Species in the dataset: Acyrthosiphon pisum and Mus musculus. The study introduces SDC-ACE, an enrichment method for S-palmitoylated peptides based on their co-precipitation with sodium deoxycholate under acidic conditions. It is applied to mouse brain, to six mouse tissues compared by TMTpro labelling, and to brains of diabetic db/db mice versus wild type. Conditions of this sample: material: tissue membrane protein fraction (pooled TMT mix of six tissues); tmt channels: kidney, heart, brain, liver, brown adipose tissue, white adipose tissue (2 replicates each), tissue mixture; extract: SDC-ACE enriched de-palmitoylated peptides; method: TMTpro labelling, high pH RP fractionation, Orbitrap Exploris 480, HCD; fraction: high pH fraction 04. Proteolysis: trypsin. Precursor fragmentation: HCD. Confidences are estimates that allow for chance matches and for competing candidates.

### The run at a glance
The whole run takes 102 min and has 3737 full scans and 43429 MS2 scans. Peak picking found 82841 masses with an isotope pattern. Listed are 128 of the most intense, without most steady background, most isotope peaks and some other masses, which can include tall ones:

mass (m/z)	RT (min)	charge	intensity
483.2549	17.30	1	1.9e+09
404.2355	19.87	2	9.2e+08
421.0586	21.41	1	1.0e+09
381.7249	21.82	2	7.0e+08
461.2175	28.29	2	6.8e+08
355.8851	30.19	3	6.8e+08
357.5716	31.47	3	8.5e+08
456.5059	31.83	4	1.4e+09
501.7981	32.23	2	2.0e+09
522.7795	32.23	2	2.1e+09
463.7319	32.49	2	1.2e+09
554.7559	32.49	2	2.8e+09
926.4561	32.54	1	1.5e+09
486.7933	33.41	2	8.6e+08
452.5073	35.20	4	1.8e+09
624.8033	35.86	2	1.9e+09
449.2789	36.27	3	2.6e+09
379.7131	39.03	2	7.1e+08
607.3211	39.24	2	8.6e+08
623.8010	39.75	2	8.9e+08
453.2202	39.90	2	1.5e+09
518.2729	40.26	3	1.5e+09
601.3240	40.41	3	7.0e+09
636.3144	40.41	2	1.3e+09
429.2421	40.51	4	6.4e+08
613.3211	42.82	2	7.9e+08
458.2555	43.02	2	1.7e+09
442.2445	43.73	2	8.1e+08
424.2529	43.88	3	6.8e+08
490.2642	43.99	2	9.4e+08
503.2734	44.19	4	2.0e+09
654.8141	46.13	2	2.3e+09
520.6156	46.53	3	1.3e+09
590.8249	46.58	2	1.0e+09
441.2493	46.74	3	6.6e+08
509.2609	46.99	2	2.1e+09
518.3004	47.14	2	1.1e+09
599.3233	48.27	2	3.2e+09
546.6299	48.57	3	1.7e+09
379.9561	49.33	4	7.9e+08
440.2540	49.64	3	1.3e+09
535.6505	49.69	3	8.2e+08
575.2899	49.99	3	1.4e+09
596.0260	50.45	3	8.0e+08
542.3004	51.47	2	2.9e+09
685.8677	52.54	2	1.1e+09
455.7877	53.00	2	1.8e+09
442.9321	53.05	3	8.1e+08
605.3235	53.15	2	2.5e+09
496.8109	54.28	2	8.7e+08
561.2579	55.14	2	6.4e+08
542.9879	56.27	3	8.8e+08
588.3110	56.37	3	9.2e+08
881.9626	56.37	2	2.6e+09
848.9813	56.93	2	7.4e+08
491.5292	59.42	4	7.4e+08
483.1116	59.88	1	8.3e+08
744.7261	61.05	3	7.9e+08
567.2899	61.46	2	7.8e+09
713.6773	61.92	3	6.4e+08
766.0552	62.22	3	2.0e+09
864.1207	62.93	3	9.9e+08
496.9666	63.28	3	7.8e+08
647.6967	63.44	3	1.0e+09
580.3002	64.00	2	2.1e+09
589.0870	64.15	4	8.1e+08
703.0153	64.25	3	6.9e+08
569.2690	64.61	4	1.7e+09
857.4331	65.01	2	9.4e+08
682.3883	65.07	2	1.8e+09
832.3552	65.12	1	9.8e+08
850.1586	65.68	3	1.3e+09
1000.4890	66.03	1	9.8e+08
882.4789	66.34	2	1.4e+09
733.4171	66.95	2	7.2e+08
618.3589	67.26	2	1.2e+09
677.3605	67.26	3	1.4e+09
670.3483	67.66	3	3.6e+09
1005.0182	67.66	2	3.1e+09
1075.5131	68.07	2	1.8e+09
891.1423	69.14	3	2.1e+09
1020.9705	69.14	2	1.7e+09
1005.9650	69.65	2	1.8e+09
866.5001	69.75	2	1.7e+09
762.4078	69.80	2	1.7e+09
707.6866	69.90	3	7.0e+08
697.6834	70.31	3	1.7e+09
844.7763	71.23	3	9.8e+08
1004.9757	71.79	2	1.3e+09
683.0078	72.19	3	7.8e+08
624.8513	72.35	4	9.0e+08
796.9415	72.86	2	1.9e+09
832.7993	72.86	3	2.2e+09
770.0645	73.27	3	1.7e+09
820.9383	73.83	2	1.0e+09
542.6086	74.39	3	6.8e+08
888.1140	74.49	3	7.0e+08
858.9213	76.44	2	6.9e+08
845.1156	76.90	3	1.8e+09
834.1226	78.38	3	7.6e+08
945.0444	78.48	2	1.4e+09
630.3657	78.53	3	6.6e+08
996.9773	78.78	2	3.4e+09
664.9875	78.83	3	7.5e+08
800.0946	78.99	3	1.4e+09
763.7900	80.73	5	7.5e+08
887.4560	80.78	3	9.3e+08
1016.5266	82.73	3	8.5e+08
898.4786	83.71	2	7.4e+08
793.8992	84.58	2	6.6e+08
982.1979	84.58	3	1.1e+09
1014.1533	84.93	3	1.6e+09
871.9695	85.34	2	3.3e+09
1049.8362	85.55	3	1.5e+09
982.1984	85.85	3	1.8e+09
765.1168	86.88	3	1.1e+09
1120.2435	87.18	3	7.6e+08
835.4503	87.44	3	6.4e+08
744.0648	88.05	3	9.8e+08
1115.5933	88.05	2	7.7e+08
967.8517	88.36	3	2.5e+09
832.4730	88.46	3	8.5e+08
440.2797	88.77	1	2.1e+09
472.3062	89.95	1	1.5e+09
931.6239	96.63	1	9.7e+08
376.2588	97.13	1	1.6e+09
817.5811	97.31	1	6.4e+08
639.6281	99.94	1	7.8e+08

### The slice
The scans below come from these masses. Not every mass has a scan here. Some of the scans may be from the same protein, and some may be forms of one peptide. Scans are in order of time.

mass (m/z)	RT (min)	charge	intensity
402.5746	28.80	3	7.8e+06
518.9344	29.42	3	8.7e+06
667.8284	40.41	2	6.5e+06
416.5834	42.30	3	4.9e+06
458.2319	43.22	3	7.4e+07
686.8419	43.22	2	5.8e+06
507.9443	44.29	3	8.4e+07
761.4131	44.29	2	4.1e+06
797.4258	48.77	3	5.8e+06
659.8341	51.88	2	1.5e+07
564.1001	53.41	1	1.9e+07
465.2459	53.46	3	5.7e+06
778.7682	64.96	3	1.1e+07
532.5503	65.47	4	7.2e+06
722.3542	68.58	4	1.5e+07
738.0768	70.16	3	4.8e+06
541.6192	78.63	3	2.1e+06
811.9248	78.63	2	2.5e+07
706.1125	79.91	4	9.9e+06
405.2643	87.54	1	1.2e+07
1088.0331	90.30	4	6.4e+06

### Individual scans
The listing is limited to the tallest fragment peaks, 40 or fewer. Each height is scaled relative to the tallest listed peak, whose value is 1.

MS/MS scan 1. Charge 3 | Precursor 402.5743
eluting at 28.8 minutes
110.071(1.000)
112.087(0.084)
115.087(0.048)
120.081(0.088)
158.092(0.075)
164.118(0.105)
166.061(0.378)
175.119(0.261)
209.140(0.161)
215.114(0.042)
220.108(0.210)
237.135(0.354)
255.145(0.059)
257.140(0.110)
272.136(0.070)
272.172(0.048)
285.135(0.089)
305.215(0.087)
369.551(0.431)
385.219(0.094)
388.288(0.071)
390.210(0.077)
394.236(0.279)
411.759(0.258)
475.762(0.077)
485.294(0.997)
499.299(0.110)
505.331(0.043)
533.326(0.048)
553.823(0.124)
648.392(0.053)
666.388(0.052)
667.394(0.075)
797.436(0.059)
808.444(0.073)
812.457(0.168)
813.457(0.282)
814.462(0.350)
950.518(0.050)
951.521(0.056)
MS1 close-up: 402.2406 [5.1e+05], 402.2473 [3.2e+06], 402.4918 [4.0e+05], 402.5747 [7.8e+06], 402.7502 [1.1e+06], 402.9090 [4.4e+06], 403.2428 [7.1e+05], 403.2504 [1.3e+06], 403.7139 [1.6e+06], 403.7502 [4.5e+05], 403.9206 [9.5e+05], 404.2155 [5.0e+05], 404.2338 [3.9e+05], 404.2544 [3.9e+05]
Peak assignments: {"175.119": "y1 +R", "390.210": "y3 +NT", "411.759": "y4^2 +K[TMTpro]", "485.294": "y5^2 +F", "553.823": "y6^2 +H", "369.551": "y6^3", "237.135": "b2 +VH", "158.092": "y1-17", "209.140": "a2", "257.140": "int. HF-28", "285.135": "int. HF", "110.071": "imm(H)", "112.087": "imm(R-17)", "120.081": "imm(F)", "305.215": "whole tag"}
Peptide call: VHFK[TMTpro]NTR - 99%
Source protein: Large ribosomal subunit protein uL22 (Rpl17, Q9CPR4)

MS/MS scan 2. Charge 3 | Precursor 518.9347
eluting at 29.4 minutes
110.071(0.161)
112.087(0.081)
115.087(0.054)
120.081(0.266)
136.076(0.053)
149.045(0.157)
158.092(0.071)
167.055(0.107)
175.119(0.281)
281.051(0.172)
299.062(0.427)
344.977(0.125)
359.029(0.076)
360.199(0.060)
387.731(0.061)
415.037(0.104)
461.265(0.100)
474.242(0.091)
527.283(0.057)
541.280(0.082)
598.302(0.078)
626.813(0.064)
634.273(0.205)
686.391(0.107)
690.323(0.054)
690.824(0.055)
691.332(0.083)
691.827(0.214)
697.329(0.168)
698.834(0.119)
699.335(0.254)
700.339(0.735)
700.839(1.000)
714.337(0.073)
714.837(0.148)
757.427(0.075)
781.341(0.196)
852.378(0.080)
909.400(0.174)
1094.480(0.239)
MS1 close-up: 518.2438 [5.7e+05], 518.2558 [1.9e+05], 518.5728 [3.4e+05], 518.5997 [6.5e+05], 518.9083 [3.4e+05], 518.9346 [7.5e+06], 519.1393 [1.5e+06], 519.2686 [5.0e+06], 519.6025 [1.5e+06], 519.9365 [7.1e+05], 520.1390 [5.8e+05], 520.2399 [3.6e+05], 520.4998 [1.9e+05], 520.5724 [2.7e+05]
Peak assignments: {"175.119": "y1 +R", "360.199": "y3 +GQ", "474.242": "y4 +N", "634.273": "y5 +C[Carbamidomethyl]", "781.341": "y6 +F", "852.378": "y7 +A", "909.400": "y8 +G", "1094.480": "y10 +GQ", "387.731": "b5^2", "461.265": "b6^2 +F", "541.280": "b7^2 +C[Carbamidomethyl]", "598.302": "b8^2 +N", "626.813": "b9^2 +G", "158.092": "y1-17", "686.391": "b4-17", "757.427": "b5-17", "112.087": "imm(R-17)", "120.081": "imm(F)"}
Peptide call: [TMTpro]-RGQGAFC[Carbamidomethyl]NGQR - 99%
Source protein: Inositol monophosphatase 2 (Impa2, Q91UZ5)

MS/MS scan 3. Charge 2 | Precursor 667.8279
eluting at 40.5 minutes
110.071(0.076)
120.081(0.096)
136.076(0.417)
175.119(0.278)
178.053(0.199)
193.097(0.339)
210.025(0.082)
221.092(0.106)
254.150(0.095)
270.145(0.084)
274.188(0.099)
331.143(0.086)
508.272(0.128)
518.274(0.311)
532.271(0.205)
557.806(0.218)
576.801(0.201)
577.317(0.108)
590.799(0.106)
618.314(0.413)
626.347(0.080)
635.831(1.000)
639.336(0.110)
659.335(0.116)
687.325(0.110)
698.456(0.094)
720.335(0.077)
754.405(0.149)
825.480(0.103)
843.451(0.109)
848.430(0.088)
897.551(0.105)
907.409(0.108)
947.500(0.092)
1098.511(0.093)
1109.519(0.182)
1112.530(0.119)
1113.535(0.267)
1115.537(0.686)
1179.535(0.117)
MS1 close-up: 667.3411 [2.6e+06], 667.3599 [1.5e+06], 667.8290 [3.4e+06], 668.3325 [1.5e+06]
Peak assignments: {"175.119": "y1 +R", "626.347": "b3 +[TMTpro]-SYA", "754.405": "b4 +Q", "635.831": "prec-64^2", "136.076": "imm(Y)"}
Peptide call: [TMTpro]-SYAQVM[Oxidation]C[Carbamidomethyl]R - 90%
Source protein: Kell blood group glycoprotein homolog (Kel, Q9EQF2)

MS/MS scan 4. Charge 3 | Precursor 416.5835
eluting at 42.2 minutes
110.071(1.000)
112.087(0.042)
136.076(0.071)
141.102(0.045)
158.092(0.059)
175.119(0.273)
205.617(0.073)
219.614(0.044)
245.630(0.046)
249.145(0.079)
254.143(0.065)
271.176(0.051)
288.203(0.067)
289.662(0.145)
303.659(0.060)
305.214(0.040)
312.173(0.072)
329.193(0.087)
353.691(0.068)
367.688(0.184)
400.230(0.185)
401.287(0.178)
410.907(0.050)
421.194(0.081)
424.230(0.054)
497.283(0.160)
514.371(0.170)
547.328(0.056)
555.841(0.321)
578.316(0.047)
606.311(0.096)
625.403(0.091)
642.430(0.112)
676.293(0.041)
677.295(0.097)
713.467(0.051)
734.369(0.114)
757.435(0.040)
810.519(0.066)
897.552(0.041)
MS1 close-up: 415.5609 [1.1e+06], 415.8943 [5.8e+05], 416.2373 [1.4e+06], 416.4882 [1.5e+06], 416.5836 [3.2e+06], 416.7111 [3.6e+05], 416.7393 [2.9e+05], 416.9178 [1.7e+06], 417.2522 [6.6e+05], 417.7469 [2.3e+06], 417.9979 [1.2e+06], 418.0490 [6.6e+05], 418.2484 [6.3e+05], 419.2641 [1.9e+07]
Peak assignments: {"175.119": "y1 +R", "288.203": "y2 +L", "401.287": "y3 +L", "514.371": "y4 +I", "642.430": "y5 +Q", "713.467": "y6 +A", "810.519": "y7 +P", "897.552": "y8 +S", "555.841": "y10^2 +GR", "219.614": "b4^2", "606.311": "b6 +PA", "303.659": "b6^2", "734.369": "b7 +Q", "367.688": "b7^2", "424.230": "b8^2 +I", "158.092": "y1-17", "271.176": "y2-17", "625.403": "y5-17", "547.328": "y10-17^2", "421.194": "b4-17", "578.316": "a6", "410.907": "prec-17^3", "110.071": "imm(H)", "112.087": "imm(R-17)"}
Peptide call: HGRSPAQILLR - 99%
Source protein: Aldo-keto reductase family 1 member A1 (Akr1a1, Q9JII6)

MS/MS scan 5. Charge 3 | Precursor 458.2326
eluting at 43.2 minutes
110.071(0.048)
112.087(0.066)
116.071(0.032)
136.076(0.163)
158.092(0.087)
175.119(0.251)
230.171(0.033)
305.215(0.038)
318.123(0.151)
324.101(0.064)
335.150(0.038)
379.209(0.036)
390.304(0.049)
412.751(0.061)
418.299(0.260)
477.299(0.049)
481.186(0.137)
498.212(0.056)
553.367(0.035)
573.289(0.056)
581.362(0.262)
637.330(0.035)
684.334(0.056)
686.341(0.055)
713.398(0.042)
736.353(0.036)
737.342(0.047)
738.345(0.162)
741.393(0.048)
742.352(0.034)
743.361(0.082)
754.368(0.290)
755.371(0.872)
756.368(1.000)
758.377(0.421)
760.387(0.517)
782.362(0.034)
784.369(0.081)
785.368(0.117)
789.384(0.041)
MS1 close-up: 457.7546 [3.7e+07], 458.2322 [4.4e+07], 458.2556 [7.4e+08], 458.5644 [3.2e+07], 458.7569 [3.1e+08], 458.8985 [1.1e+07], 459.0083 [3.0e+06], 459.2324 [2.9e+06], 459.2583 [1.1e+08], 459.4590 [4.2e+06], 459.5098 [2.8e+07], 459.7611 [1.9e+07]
Peak assignments: {"175.119": "y1 +R", "379.209": "y3 +FG", "573.289": "y5 +GH", "736.353": "y6 +Y", "477.299": "b2 +[TMTpro]-TA", "637.330": "b3 +C[Carbamidomethyl]", "158.092": "y1-17", "110.071": "imm(H)", "112.087": "imm(R-17)", "136.076": "imm(Y)", "305.215": "whole tag"}
Peptide call: [TMTpro]-TAC[Carbamidomethyl]YGHFGR - 90%
Source protein: S-adenosylmethionine synthase isoform type-1 (Mat1a, Q91X83)

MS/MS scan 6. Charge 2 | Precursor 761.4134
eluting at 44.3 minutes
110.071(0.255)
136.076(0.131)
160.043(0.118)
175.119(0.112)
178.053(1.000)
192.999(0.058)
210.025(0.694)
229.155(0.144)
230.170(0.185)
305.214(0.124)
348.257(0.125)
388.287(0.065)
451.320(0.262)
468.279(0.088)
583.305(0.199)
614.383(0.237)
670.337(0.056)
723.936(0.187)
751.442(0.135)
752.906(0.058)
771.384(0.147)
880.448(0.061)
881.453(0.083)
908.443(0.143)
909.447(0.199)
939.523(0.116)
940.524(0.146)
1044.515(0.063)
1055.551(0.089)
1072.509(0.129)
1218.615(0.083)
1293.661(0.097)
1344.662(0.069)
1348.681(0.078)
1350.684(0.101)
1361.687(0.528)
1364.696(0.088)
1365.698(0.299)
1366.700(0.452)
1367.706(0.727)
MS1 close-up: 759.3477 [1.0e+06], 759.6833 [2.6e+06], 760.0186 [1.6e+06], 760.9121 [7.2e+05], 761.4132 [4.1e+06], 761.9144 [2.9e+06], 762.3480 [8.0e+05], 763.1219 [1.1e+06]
Peak assignments: {"451.320": "y1 +K[TMTpro]", "614.383": "y2 +Y", "751.442": "y3 +H", "939.523": "y5 +ST", "468.279": "b1 +[TMTpro]-Y", "583.305": "b2 +D", "670.337": "b3 +S", "771.384": "b4 +T", "908.443": "b5 +H", "880.448": "a5", "752.906": "prec-17^2", "110.071": "imm(H)", "136.076": "imm(Y)", "305.214": "whole tag"}
Peptide call: [TMTpro]-YDSTHYK[TMTpro] - 99%
Source protein: Aldo-keto reductase family 1 member A1 (Akr1a1, Q9JII6)

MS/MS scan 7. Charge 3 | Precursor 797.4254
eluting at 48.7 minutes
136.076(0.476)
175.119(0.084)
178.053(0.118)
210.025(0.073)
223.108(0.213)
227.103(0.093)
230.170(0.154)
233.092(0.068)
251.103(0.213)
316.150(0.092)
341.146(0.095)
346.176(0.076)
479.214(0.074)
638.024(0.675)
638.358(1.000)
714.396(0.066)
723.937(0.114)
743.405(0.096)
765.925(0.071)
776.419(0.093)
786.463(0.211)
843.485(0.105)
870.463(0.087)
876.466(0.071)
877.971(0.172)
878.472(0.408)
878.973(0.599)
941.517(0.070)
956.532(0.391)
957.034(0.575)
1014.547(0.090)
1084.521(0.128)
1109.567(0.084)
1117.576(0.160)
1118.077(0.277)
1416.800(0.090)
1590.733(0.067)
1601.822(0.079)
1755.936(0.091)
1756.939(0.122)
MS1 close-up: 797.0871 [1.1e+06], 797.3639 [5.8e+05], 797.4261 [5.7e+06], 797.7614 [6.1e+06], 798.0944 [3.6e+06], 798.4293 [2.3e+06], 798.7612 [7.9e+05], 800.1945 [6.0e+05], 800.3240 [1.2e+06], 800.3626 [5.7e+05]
Peak assignments: {"175.119": "y1 +R", "941.517": "y5", "786.463": "y8^2 +PTK[TMTpro]", "843.485": "y9^2 +N", "956.532": "y11^2 +PE", "251.103": "b2 +YS", "479.214": "b4 +LD", "233.092": "b2-18", "346.176": "b3-18", "223.108": "a2", "316.150": "int. SLD", "341.146": "int. PEN", "878.472": "int. PTK[TMTpro]SC[Carbamidomethyl]", "136.076": "imm(Y)", "957.034": "y11^2 M+1"}
Peptide call: YSLDPENPTK[TMTpro]SC[Carbamidomethyl]K[TMTpro]SR - 90%
Source protein: Large ribosomal subunit protein uL22 (Rpl17, Q9CPR4)

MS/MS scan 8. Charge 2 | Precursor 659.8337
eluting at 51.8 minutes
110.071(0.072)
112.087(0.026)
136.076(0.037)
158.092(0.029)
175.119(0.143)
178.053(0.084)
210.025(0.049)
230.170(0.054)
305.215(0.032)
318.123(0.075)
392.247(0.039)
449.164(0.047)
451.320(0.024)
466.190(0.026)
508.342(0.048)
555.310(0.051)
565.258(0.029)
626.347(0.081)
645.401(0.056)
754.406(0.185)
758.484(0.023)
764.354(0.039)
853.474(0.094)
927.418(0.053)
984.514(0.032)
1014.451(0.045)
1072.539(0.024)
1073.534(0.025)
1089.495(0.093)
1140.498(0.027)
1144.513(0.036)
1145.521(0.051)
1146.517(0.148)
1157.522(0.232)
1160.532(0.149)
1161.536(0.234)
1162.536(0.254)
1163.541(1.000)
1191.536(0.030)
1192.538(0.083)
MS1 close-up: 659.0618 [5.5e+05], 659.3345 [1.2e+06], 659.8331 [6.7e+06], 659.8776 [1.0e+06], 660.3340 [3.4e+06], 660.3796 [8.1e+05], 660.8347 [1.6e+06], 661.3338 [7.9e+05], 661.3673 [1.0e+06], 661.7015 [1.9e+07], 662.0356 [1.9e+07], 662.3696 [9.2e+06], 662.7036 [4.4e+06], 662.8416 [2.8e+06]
Relative to scan 3, this peptide measures about 15.99 Da lighter. The peaks in common include that scan's b3, b4 and y1.
Peak assignments: {"175.119": "y1 +R", "466.190": "y3 +MC[Carbamidomethyl]", "565.258": "y4 +V", "764.354": "y6 +AQ", "927.418": "y7 +Y", "392.247": "b1 +[TMTpro]-S", "555.310": "b2 +Y", "626.347": "b3 +A", "754.406": "b4 +Q", "853.474": "b5 +V", "984.514": "b6 +M", "158.092": "y1-17", "318.123": "y2-17", "449.164": "y3-17", "112.087": "imm(R-17)", "136.076": "imm(Y)", "305.215": "whole tag"}
Peptide call: [TMTpro]-SYAQVMC[Carbamidomethyl]R - 99%
Source protein: Kell blood group glycoprotein homolog (Kel, Q9EQF2)

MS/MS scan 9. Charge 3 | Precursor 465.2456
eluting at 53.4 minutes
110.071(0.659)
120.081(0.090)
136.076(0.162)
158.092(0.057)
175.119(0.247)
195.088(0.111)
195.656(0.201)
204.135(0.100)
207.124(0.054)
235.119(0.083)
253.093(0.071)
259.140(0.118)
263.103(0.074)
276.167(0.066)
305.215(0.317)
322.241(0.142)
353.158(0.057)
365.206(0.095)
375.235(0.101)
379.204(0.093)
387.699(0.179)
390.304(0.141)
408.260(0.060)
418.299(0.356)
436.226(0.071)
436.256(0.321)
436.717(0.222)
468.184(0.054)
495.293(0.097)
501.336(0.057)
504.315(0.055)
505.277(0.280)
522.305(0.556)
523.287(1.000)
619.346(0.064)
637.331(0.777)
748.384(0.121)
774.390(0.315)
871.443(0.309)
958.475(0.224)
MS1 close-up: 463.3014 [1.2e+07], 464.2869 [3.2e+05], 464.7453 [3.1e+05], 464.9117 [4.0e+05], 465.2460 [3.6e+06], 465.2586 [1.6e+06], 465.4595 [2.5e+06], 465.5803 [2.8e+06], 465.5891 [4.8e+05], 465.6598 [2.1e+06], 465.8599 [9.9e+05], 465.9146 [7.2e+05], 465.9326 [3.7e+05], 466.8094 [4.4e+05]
Peak assignments: {"175.119": "y1 +R", "276.167": "y2 +T", "375.235": "y3 +V", "522.305": "y4 +F", "637.331": "y5 +D", "774.390": "y6 +H", "387.699": "y6^2", "871.443": "y7 +P", "436.226": "y7^2", "958.475": "y8 +S", "436.256": "b1 +[TMTpro]-M", "523.287": "b2 +S", "379.204": "b4^2 +PH", "436.717": "b5^2 +D", "158.092": "y1-17", "259.140": "y2-17", "505.277": "b2-18", "408.260": "a1", "495.293": "a2", "207.124": "int. PH-28", "235.119": "int. PH", "253.093": "int. HD", "263.103": "int. DF", "110.071": "imm(H)", "120.081": "imm(F)", "305.215": "whole tag"}
Peptide call: [TMTpro]-MSPHDFVTR - 99%
Source protein: Electrogenic aspartate/glutamate antiporter SLC25A13, mitochondrial (Slc25a13, Q9QXX4)

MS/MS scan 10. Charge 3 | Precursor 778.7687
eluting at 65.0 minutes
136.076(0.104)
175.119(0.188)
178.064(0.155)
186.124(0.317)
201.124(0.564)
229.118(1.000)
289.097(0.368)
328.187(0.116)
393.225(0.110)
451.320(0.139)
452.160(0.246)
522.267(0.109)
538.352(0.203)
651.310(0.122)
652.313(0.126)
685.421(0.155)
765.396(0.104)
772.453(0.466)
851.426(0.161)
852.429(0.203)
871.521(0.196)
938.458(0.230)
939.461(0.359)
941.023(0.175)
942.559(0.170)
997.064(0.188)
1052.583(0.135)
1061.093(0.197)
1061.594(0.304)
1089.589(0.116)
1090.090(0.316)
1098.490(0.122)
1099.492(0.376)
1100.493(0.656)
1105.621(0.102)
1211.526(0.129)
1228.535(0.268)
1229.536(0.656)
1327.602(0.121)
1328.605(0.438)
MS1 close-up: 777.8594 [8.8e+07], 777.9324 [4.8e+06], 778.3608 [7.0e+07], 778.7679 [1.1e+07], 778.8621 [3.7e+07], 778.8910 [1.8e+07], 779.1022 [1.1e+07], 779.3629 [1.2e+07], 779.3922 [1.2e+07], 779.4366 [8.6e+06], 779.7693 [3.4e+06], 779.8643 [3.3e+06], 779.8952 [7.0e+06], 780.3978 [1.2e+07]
Peak assignments: {"175.119": "y1 +R", "997.064": "y14^2", "1061.093": "y15^2 +Q", "1052.583": "y15-17^2", "186.124": "a2", "1061.594": "y15^2 M+1"}
Peptide call: NVQLTENEIRGLC[Carbamidomethyl]LK[TMTpro]SR - 60%
Source protein: Serine/threonine-protein phosphatase PP1-alpha catalytic subunit (Ppp1ca, P62137), if the peptide is right

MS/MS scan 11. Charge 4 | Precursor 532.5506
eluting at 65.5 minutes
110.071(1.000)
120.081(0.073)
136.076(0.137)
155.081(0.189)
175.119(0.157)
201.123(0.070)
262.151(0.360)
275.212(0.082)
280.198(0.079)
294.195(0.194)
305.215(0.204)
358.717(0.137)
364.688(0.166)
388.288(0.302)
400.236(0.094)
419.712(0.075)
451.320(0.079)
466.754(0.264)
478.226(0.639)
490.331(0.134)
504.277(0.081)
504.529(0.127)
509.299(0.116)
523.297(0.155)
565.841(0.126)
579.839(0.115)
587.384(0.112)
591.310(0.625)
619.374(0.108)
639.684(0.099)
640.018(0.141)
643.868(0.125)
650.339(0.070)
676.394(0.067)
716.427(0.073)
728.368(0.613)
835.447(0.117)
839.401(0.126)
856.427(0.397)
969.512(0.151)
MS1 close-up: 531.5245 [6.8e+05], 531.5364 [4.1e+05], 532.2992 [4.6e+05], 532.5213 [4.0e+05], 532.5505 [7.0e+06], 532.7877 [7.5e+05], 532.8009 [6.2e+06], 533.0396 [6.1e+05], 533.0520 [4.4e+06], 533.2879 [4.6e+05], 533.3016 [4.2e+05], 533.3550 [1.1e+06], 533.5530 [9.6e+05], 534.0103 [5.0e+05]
Peak assignments: {"451.320": "y1 +K[TMTpro]", "969.512": "y5", "490.331": "a2", "619.374": "a3", "110.071": "imm(H)", "120.081": "imm(F)", "305.215": "whole tag"}
Peptide call: [TMTpro]-NVEGLDLLFM[Oxidation]SHK[TMTpro] - 60%
Source protein: Chromodomain-helicase-DNA-binding protein 7 (Chd7, A2AJK6), if the peptide is right

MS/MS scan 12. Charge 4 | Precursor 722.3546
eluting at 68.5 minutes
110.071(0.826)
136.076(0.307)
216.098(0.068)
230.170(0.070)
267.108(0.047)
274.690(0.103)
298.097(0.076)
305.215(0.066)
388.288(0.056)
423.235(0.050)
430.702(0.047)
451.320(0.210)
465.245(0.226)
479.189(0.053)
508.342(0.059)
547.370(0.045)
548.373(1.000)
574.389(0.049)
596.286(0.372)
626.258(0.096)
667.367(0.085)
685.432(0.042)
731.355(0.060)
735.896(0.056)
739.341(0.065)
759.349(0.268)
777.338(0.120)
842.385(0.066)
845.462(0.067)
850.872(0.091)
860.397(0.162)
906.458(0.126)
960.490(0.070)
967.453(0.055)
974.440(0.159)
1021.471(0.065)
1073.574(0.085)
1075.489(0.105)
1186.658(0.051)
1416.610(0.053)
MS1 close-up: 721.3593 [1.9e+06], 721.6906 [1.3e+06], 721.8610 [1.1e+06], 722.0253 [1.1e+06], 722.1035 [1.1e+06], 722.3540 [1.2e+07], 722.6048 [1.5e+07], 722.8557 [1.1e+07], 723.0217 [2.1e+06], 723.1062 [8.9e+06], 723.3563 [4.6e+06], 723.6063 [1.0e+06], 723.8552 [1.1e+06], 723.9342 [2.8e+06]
Peak assignments: {"451.320": "y1 +K[TMTpro]", "548.373": "y2 +P", "274.690": "y2^2", "685.432": "y3 +H", "845.462": "y4 +C[Carbamidomethyl]", "423.235": "y4^2", "960.490": "y5 +D", "1073.574": "y6 +L", "1186.658": "y7 +I", "667.367": "y8^2 +F", "735.896": "y9^2 +H", "906.458": "y12^2 +PDE", "465.245": "b1 +[TMTpro]-C[Carbamidomethyl]", "596.286": "b2 +M", "759.349": "b3 +Y", "860.397": "b4 +T", "974.440": "b5 +N", "1075.489": "b6 +T", "1416.610": "b9 +PDE", "777.338": "b10^2 +H", "850.872": "b11^2 +F", "1021.471": "b14^2 +ILD", "842.385": "b4-18", "731.355": "a3", "216.098": "int. TN", "267.108": "int. EH", "298.097": "int. C[Carbamidomethyl]H", "479.189": "int. PDEH", "626.258": "int. PDEHF", "739.341": "int. PDEHFI", "110.071": "imm(H)", "136.076": "imm(Y)", "305.215": "whole tag"}
Peptide call: [TMTpro]-C[Carbamidomethyl]MYTNTPDEHFILDC[Carbamidomethyl]HPK[TMTpro] - 99%
Source protein: Peroxisomal sarcosine oxidase (Pipox, Q9D826)

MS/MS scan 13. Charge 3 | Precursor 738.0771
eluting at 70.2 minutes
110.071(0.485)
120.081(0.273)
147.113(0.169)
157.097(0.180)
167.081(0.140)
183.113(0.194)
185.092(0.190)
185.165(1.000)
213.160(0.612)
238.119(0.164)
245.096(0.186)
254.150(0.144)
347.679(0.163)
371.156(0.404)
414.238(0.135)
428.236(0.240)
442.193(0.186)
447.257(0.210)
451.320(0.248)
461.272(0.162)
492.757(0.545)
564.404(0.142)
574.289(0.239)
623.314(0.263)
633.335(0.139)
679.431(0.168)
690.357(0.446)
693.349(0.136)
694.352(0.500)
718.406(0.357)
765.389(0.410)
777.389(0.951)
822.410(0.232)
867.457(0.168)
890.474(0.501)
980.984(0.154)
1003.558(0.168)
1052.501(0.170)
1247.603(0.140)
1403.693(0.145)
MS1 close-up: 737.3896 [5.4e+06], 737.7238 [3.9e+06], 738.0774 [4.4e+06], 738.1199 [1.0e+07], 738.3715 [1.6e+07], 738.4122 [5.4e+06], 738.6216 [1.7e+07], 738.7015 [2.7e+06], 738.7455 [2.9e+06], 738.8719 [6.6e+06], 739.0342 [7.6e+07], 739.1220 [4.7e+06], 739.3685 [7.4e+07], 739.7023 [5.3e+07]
Peak assignments: {"451.320": "y1 +K[TMTpro]", "564.404": "y2 +L", "679.431": "y3 +D", "890.474": "y13^2", "718.406": "b4", "428.236": "b5^2 +H", "492.757": "b6^2 +E", "574.289": "b7^2 +Y", "110.071": "imm(H)"}
Peptide call: [TMTpro]-QGIDHEYLSSVDLK[TMTpro] - 99%
Source protein: Peroxisomal sarcosine oxidase (Pipox, Q9D826)

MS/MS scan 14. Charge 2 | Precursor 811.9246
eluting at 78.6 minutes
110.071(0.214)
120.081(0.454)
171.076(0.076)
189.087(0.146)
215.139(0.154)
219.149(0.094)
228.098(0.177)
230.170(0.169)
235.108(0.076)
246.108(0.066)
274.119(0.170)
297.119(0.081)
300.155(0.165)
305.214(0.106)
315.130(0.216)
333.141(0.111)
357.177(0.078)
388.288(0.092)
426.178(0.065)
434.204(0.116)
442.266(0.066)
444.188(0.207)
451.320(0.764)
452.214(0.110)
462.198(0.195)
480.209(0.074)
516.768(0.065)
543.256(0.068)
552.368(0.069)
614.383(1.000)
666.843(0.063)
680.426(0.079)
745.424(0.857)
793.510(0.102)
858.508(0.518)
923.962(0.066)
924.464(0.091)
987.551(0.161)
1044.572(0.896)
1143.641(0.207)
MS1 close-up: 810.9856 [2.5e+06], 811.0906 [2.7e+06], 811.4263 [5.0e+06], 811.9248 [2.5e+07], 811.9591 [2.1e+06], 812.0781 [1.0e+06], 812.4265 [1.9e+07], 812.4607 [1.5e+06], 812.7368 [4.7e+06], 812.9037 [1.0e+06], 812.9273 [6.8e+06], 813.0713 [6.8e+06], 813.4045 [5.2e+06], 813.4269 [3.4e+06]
Peak assignments: {"451.320": "y1 +K[TMTpro]", "614.383": "y2 +Y", "745.424": "y3 +M", "858.508": "y4 +L", "987.551": "y5 +E", "1044.572": "y6 +G", "1143.641": "y7 +V", "189.087": "b2 +ST", "246.108": "b3 +G", "333.141": "b4 +S", "480.209": "b5 +F", "171.076": "b2-18", "228.098": "b3-18", "315.130": "b4-18", "462.198": "b5-18", "452.214": "a5", "235.108": "int. SF", "300.155": "int. GEL", "120.081": "imm(F)", "305.214": "whole tag"}
Peptide call: STGSFVGELMYK[TMTpro] - 99%
Source protein: Electrogenic aspartate/glutamate antiporter SLC25A13, mitochondrial (Slc25a13, Q9QXX4)

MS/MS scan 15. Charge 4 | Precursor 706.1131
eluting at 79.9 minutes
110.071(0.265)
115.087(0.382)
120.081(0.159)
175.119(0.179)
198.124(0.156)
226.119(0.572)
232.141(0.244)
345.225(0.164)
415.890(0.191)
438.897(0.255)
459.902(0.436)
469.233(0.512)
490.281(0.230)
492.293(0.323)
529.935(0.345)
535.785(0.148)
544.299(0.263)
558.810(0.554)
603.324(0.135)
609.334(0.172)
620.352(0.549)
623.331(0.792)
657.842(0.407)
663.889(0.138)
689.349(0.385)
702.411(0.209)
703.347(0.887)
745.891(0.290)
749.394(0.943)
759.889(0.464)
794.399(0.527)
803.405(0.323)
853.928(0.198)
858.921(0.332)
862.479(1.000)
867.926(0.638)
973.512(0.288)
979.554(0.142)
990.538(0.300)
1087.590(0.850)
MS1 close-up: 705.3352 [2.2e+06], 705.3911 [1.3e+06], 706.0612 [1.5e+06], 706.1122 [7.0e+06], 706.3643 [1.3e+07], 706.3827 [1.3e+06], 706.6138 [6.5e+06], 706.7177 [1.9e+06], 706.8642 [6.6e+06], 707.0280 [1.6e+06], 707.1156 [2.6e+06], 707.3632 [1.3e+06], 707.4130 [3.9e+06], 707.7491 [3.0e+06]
Peak assignments: {"175.119": "y1 +R", "232.141": "y2 +G", "345.225": "y3 +L", "492.293": "y4 +F", "620.352": "y5 +Q", "749.394": "y6 +E", "862.479": "y7 +L", "990.538": "y8 +Q", "1087.590": "y9 +P", "544.299": "y9^2", "979.554": "b5", "490.281": "b5^2", "558.810": "b6^2 +H", "623.331": "b7^2 +E", "415.890": "b7^3", "703.347": "b8^2 +C[Carbamidomethyl]", "469.233": "b8^3", "759.889": "b9^2 +L", "803.405": "b10^2 +S", "867.926": "b11^2 +E", "603.324": "y5-17", "973.512": "y8-17", "535.785": "y9-17^2", "794.399": "b10-18^2", "858.921": "b11-18^2", "198.124": "int. PQ-28", "226.119": "int. PQ", "110.071": "imm(H)", "120.081": "imm(F)"}
Peptide call: [TMTpro]-RFLEEHEC[Carbamidomethyl]LSEPQLEQFLGR - 99%
Source protein: Potassium channel subfamily K member 1 (Kcnk1, O08581)

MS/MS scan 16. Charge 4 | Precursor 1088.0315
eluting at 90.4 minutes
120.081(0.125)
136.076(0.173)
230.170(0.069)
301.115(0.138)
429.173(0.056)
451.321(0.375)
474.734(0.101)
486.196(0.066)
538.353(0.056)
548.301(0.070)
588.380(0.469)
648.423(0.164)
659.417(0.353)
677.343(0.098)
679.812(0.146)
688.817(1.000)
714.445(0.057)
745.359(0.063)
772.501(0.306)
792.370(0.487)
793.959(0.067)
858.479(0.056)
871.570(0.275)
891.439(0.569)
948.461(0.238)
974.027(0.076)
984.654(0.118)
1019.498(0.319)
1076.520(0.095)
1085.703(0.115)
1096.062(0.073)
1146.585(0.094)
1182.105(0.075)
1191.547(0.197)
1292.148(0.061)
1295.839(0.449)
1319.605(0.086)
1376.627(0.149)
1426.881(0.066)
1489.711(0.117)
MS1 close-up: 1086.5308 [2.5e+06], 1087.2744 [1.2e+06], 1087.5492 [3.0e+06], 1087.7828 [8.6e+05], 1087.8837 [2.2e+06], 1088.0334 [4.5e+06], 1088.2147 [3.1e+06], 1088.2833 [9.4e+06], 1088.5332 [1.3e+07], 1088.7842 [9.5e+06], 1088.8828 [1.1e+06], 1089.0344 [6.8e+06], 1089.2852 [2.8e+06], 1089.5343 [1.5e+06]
Peak assignments: {"451.321": "y1 +K[TMTpro]", "588.380": "y2 +H", "659.417": "y3 +A", "772.501": "y4 +L", "871.570": "y5 +V", "984.654": "y6 +I", "1085.703": "y7 +T", "1295.839": "y9 +PL", "648.423": "y9^2", "1426.881": "y10 +M", "793.959": "y11^2 +C[Carbamidomethyl]", "858.479": "y12^2 +E", "548.301": "b2 +[TMTpro]-NE", "677.343": "b3 +E", "792.370": "b4 +D", "891.439": "b5 +V", "948.461": "b6 +G", "1019.498": "b7 +A", "1076.520": "b8 +G", "1191.547": "b9 +D", "1319.605": "b10 +Q", "1376.627": "b11 +G", "1489.711": "b12 +L", "301.115": "int. GDQ", "120.081": "imm(F)", "136.076": "imm(Y)"}
Peptide call: [TMTpro]-NEEDVGAGDQGLMFGYATDETEEC[Carbamidomethyl]MPLTIVLAHK[TMTpro] - 99%
Source protein: S-adenosylmethionine synthase isoform type-1 (Mat1a, Q91X83)

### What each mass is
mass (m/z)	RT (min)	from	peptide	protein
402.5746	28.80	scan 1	VHFK[TMTpro]NTR	Rpl17
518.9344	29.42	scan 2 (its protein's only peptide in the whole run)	[TMTpro]-RGQGAFC[Carbamidomethyl]NGQR	Impa2 (rests on one peptide)
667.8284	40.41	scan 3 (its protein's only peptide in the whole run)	[TMTpro]-SYAQVM[Oxidation]C[Carbamidomethyl]R	Kel (rests on one peptide)
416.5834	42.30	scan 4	HGRSPAQILLR	Akr1a1
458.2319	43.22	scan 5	[TMTpro]-TAC[Carbamidomethyl]YGHFGR	Mat1a
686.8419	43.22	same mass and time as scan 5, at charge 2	[TMTpro]-TAC[Carbamidomethyl]YGHFGR	Mat1a
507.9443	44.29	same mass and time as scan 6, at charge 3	[TMTpro]-YDSTHYK[TMTpro]	Akr1a1
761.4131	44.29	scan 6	[TMTpro]-YDSTHYK[TMTpro]	Akr1a1
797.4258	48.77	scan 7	YSLDPENPTK[TMTpro]SC[Carbamidomethyl]K[TMTpro]SR	Rpl17
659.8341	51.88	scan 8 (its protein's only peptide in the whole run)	[TMTpro]-SYAQVMC[Carbamidomethyl]R	Kel (rests on one peptide)
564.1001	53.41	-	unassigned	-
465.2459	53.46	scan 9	[TMTpro]-MSPHDFVTR	Slc25a13
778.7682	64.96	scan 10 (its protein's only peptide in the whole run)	NVQLTENEIRGLC[Carbamidomethyl]LK[TMTpro]SR (uncertain)	Ppp1ca, if the peptide is right (rests on one peptide)
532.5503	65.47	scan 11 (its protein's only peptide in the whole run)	[TMTpro]-NVEGLDLLFM[Oxidation]SHK[TMTpro] (uncertain)	Chd7, if the peptide is right (rests on one peptide)
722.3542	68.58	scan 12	[TMTpro]-C[Carbamidomethyl]MYTNTPDEHFILDC[Carbamidomethyl]HPK[TMTpro]	Pipox
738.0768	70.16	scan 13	[TMTpro]-QGIDHEYLSSVDLK[TMTpro]	Pipox
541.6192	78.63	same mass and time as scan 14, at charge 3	STGSFVGELMYK[TMTpro]	Slc25a13
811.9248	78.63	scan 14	STGSFVGELMYK[TMTpro]	Slc25a13
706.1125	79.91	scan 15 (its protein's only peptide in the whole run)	[TMTpro]-RFLEEHEC[Carbamidomethyl]LSEPQLEQFLGR	Kcnk1 (rests on one peptide)
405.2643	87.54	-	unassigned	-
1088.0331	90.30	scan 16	[TMTpro]-NEEDVGAGDQGLMFGYATDETEEC[Carbamidomethyl]MPLTIVLAHK[TMTpro]	Mat1a

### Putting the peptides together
- Scans 1 and 7: 2 peptides of Large ribosomal subunit protein uL22 (Rpl17, Q9CPR4). These scans cover residues 4-18 and 24-30 of its 184 residues.
- Scans 4 and 6: 2 peptides of Aldo-keto reductase family 1 member A1 (Akr1a1, Q9JII6). These scans cover residues 135-141 and 241-251 of its 325 residues.
- Scans 5 and 16: 2 peptides of S-adenosylmethionine synthase isoform type-1 (Mat1a, Q91X83). These scans cover residues 127-160 and 375-383 of its 396 residues.
- Scans 9 and 14: 2 peptides of Electrogenic aspartate/glutamate antiporter SLC25A13, mitochondrial (Slc25a13, Q9QXX4). These scans cover residues 35-43 and 362-373 of its 676 residues.
- Scans 12 and 13: 2 peptides of Peroxisomal sarcosine oxidase (Pipox, Q9D826). These scans cover residues 113-126 and 319-336 of its 390 residues.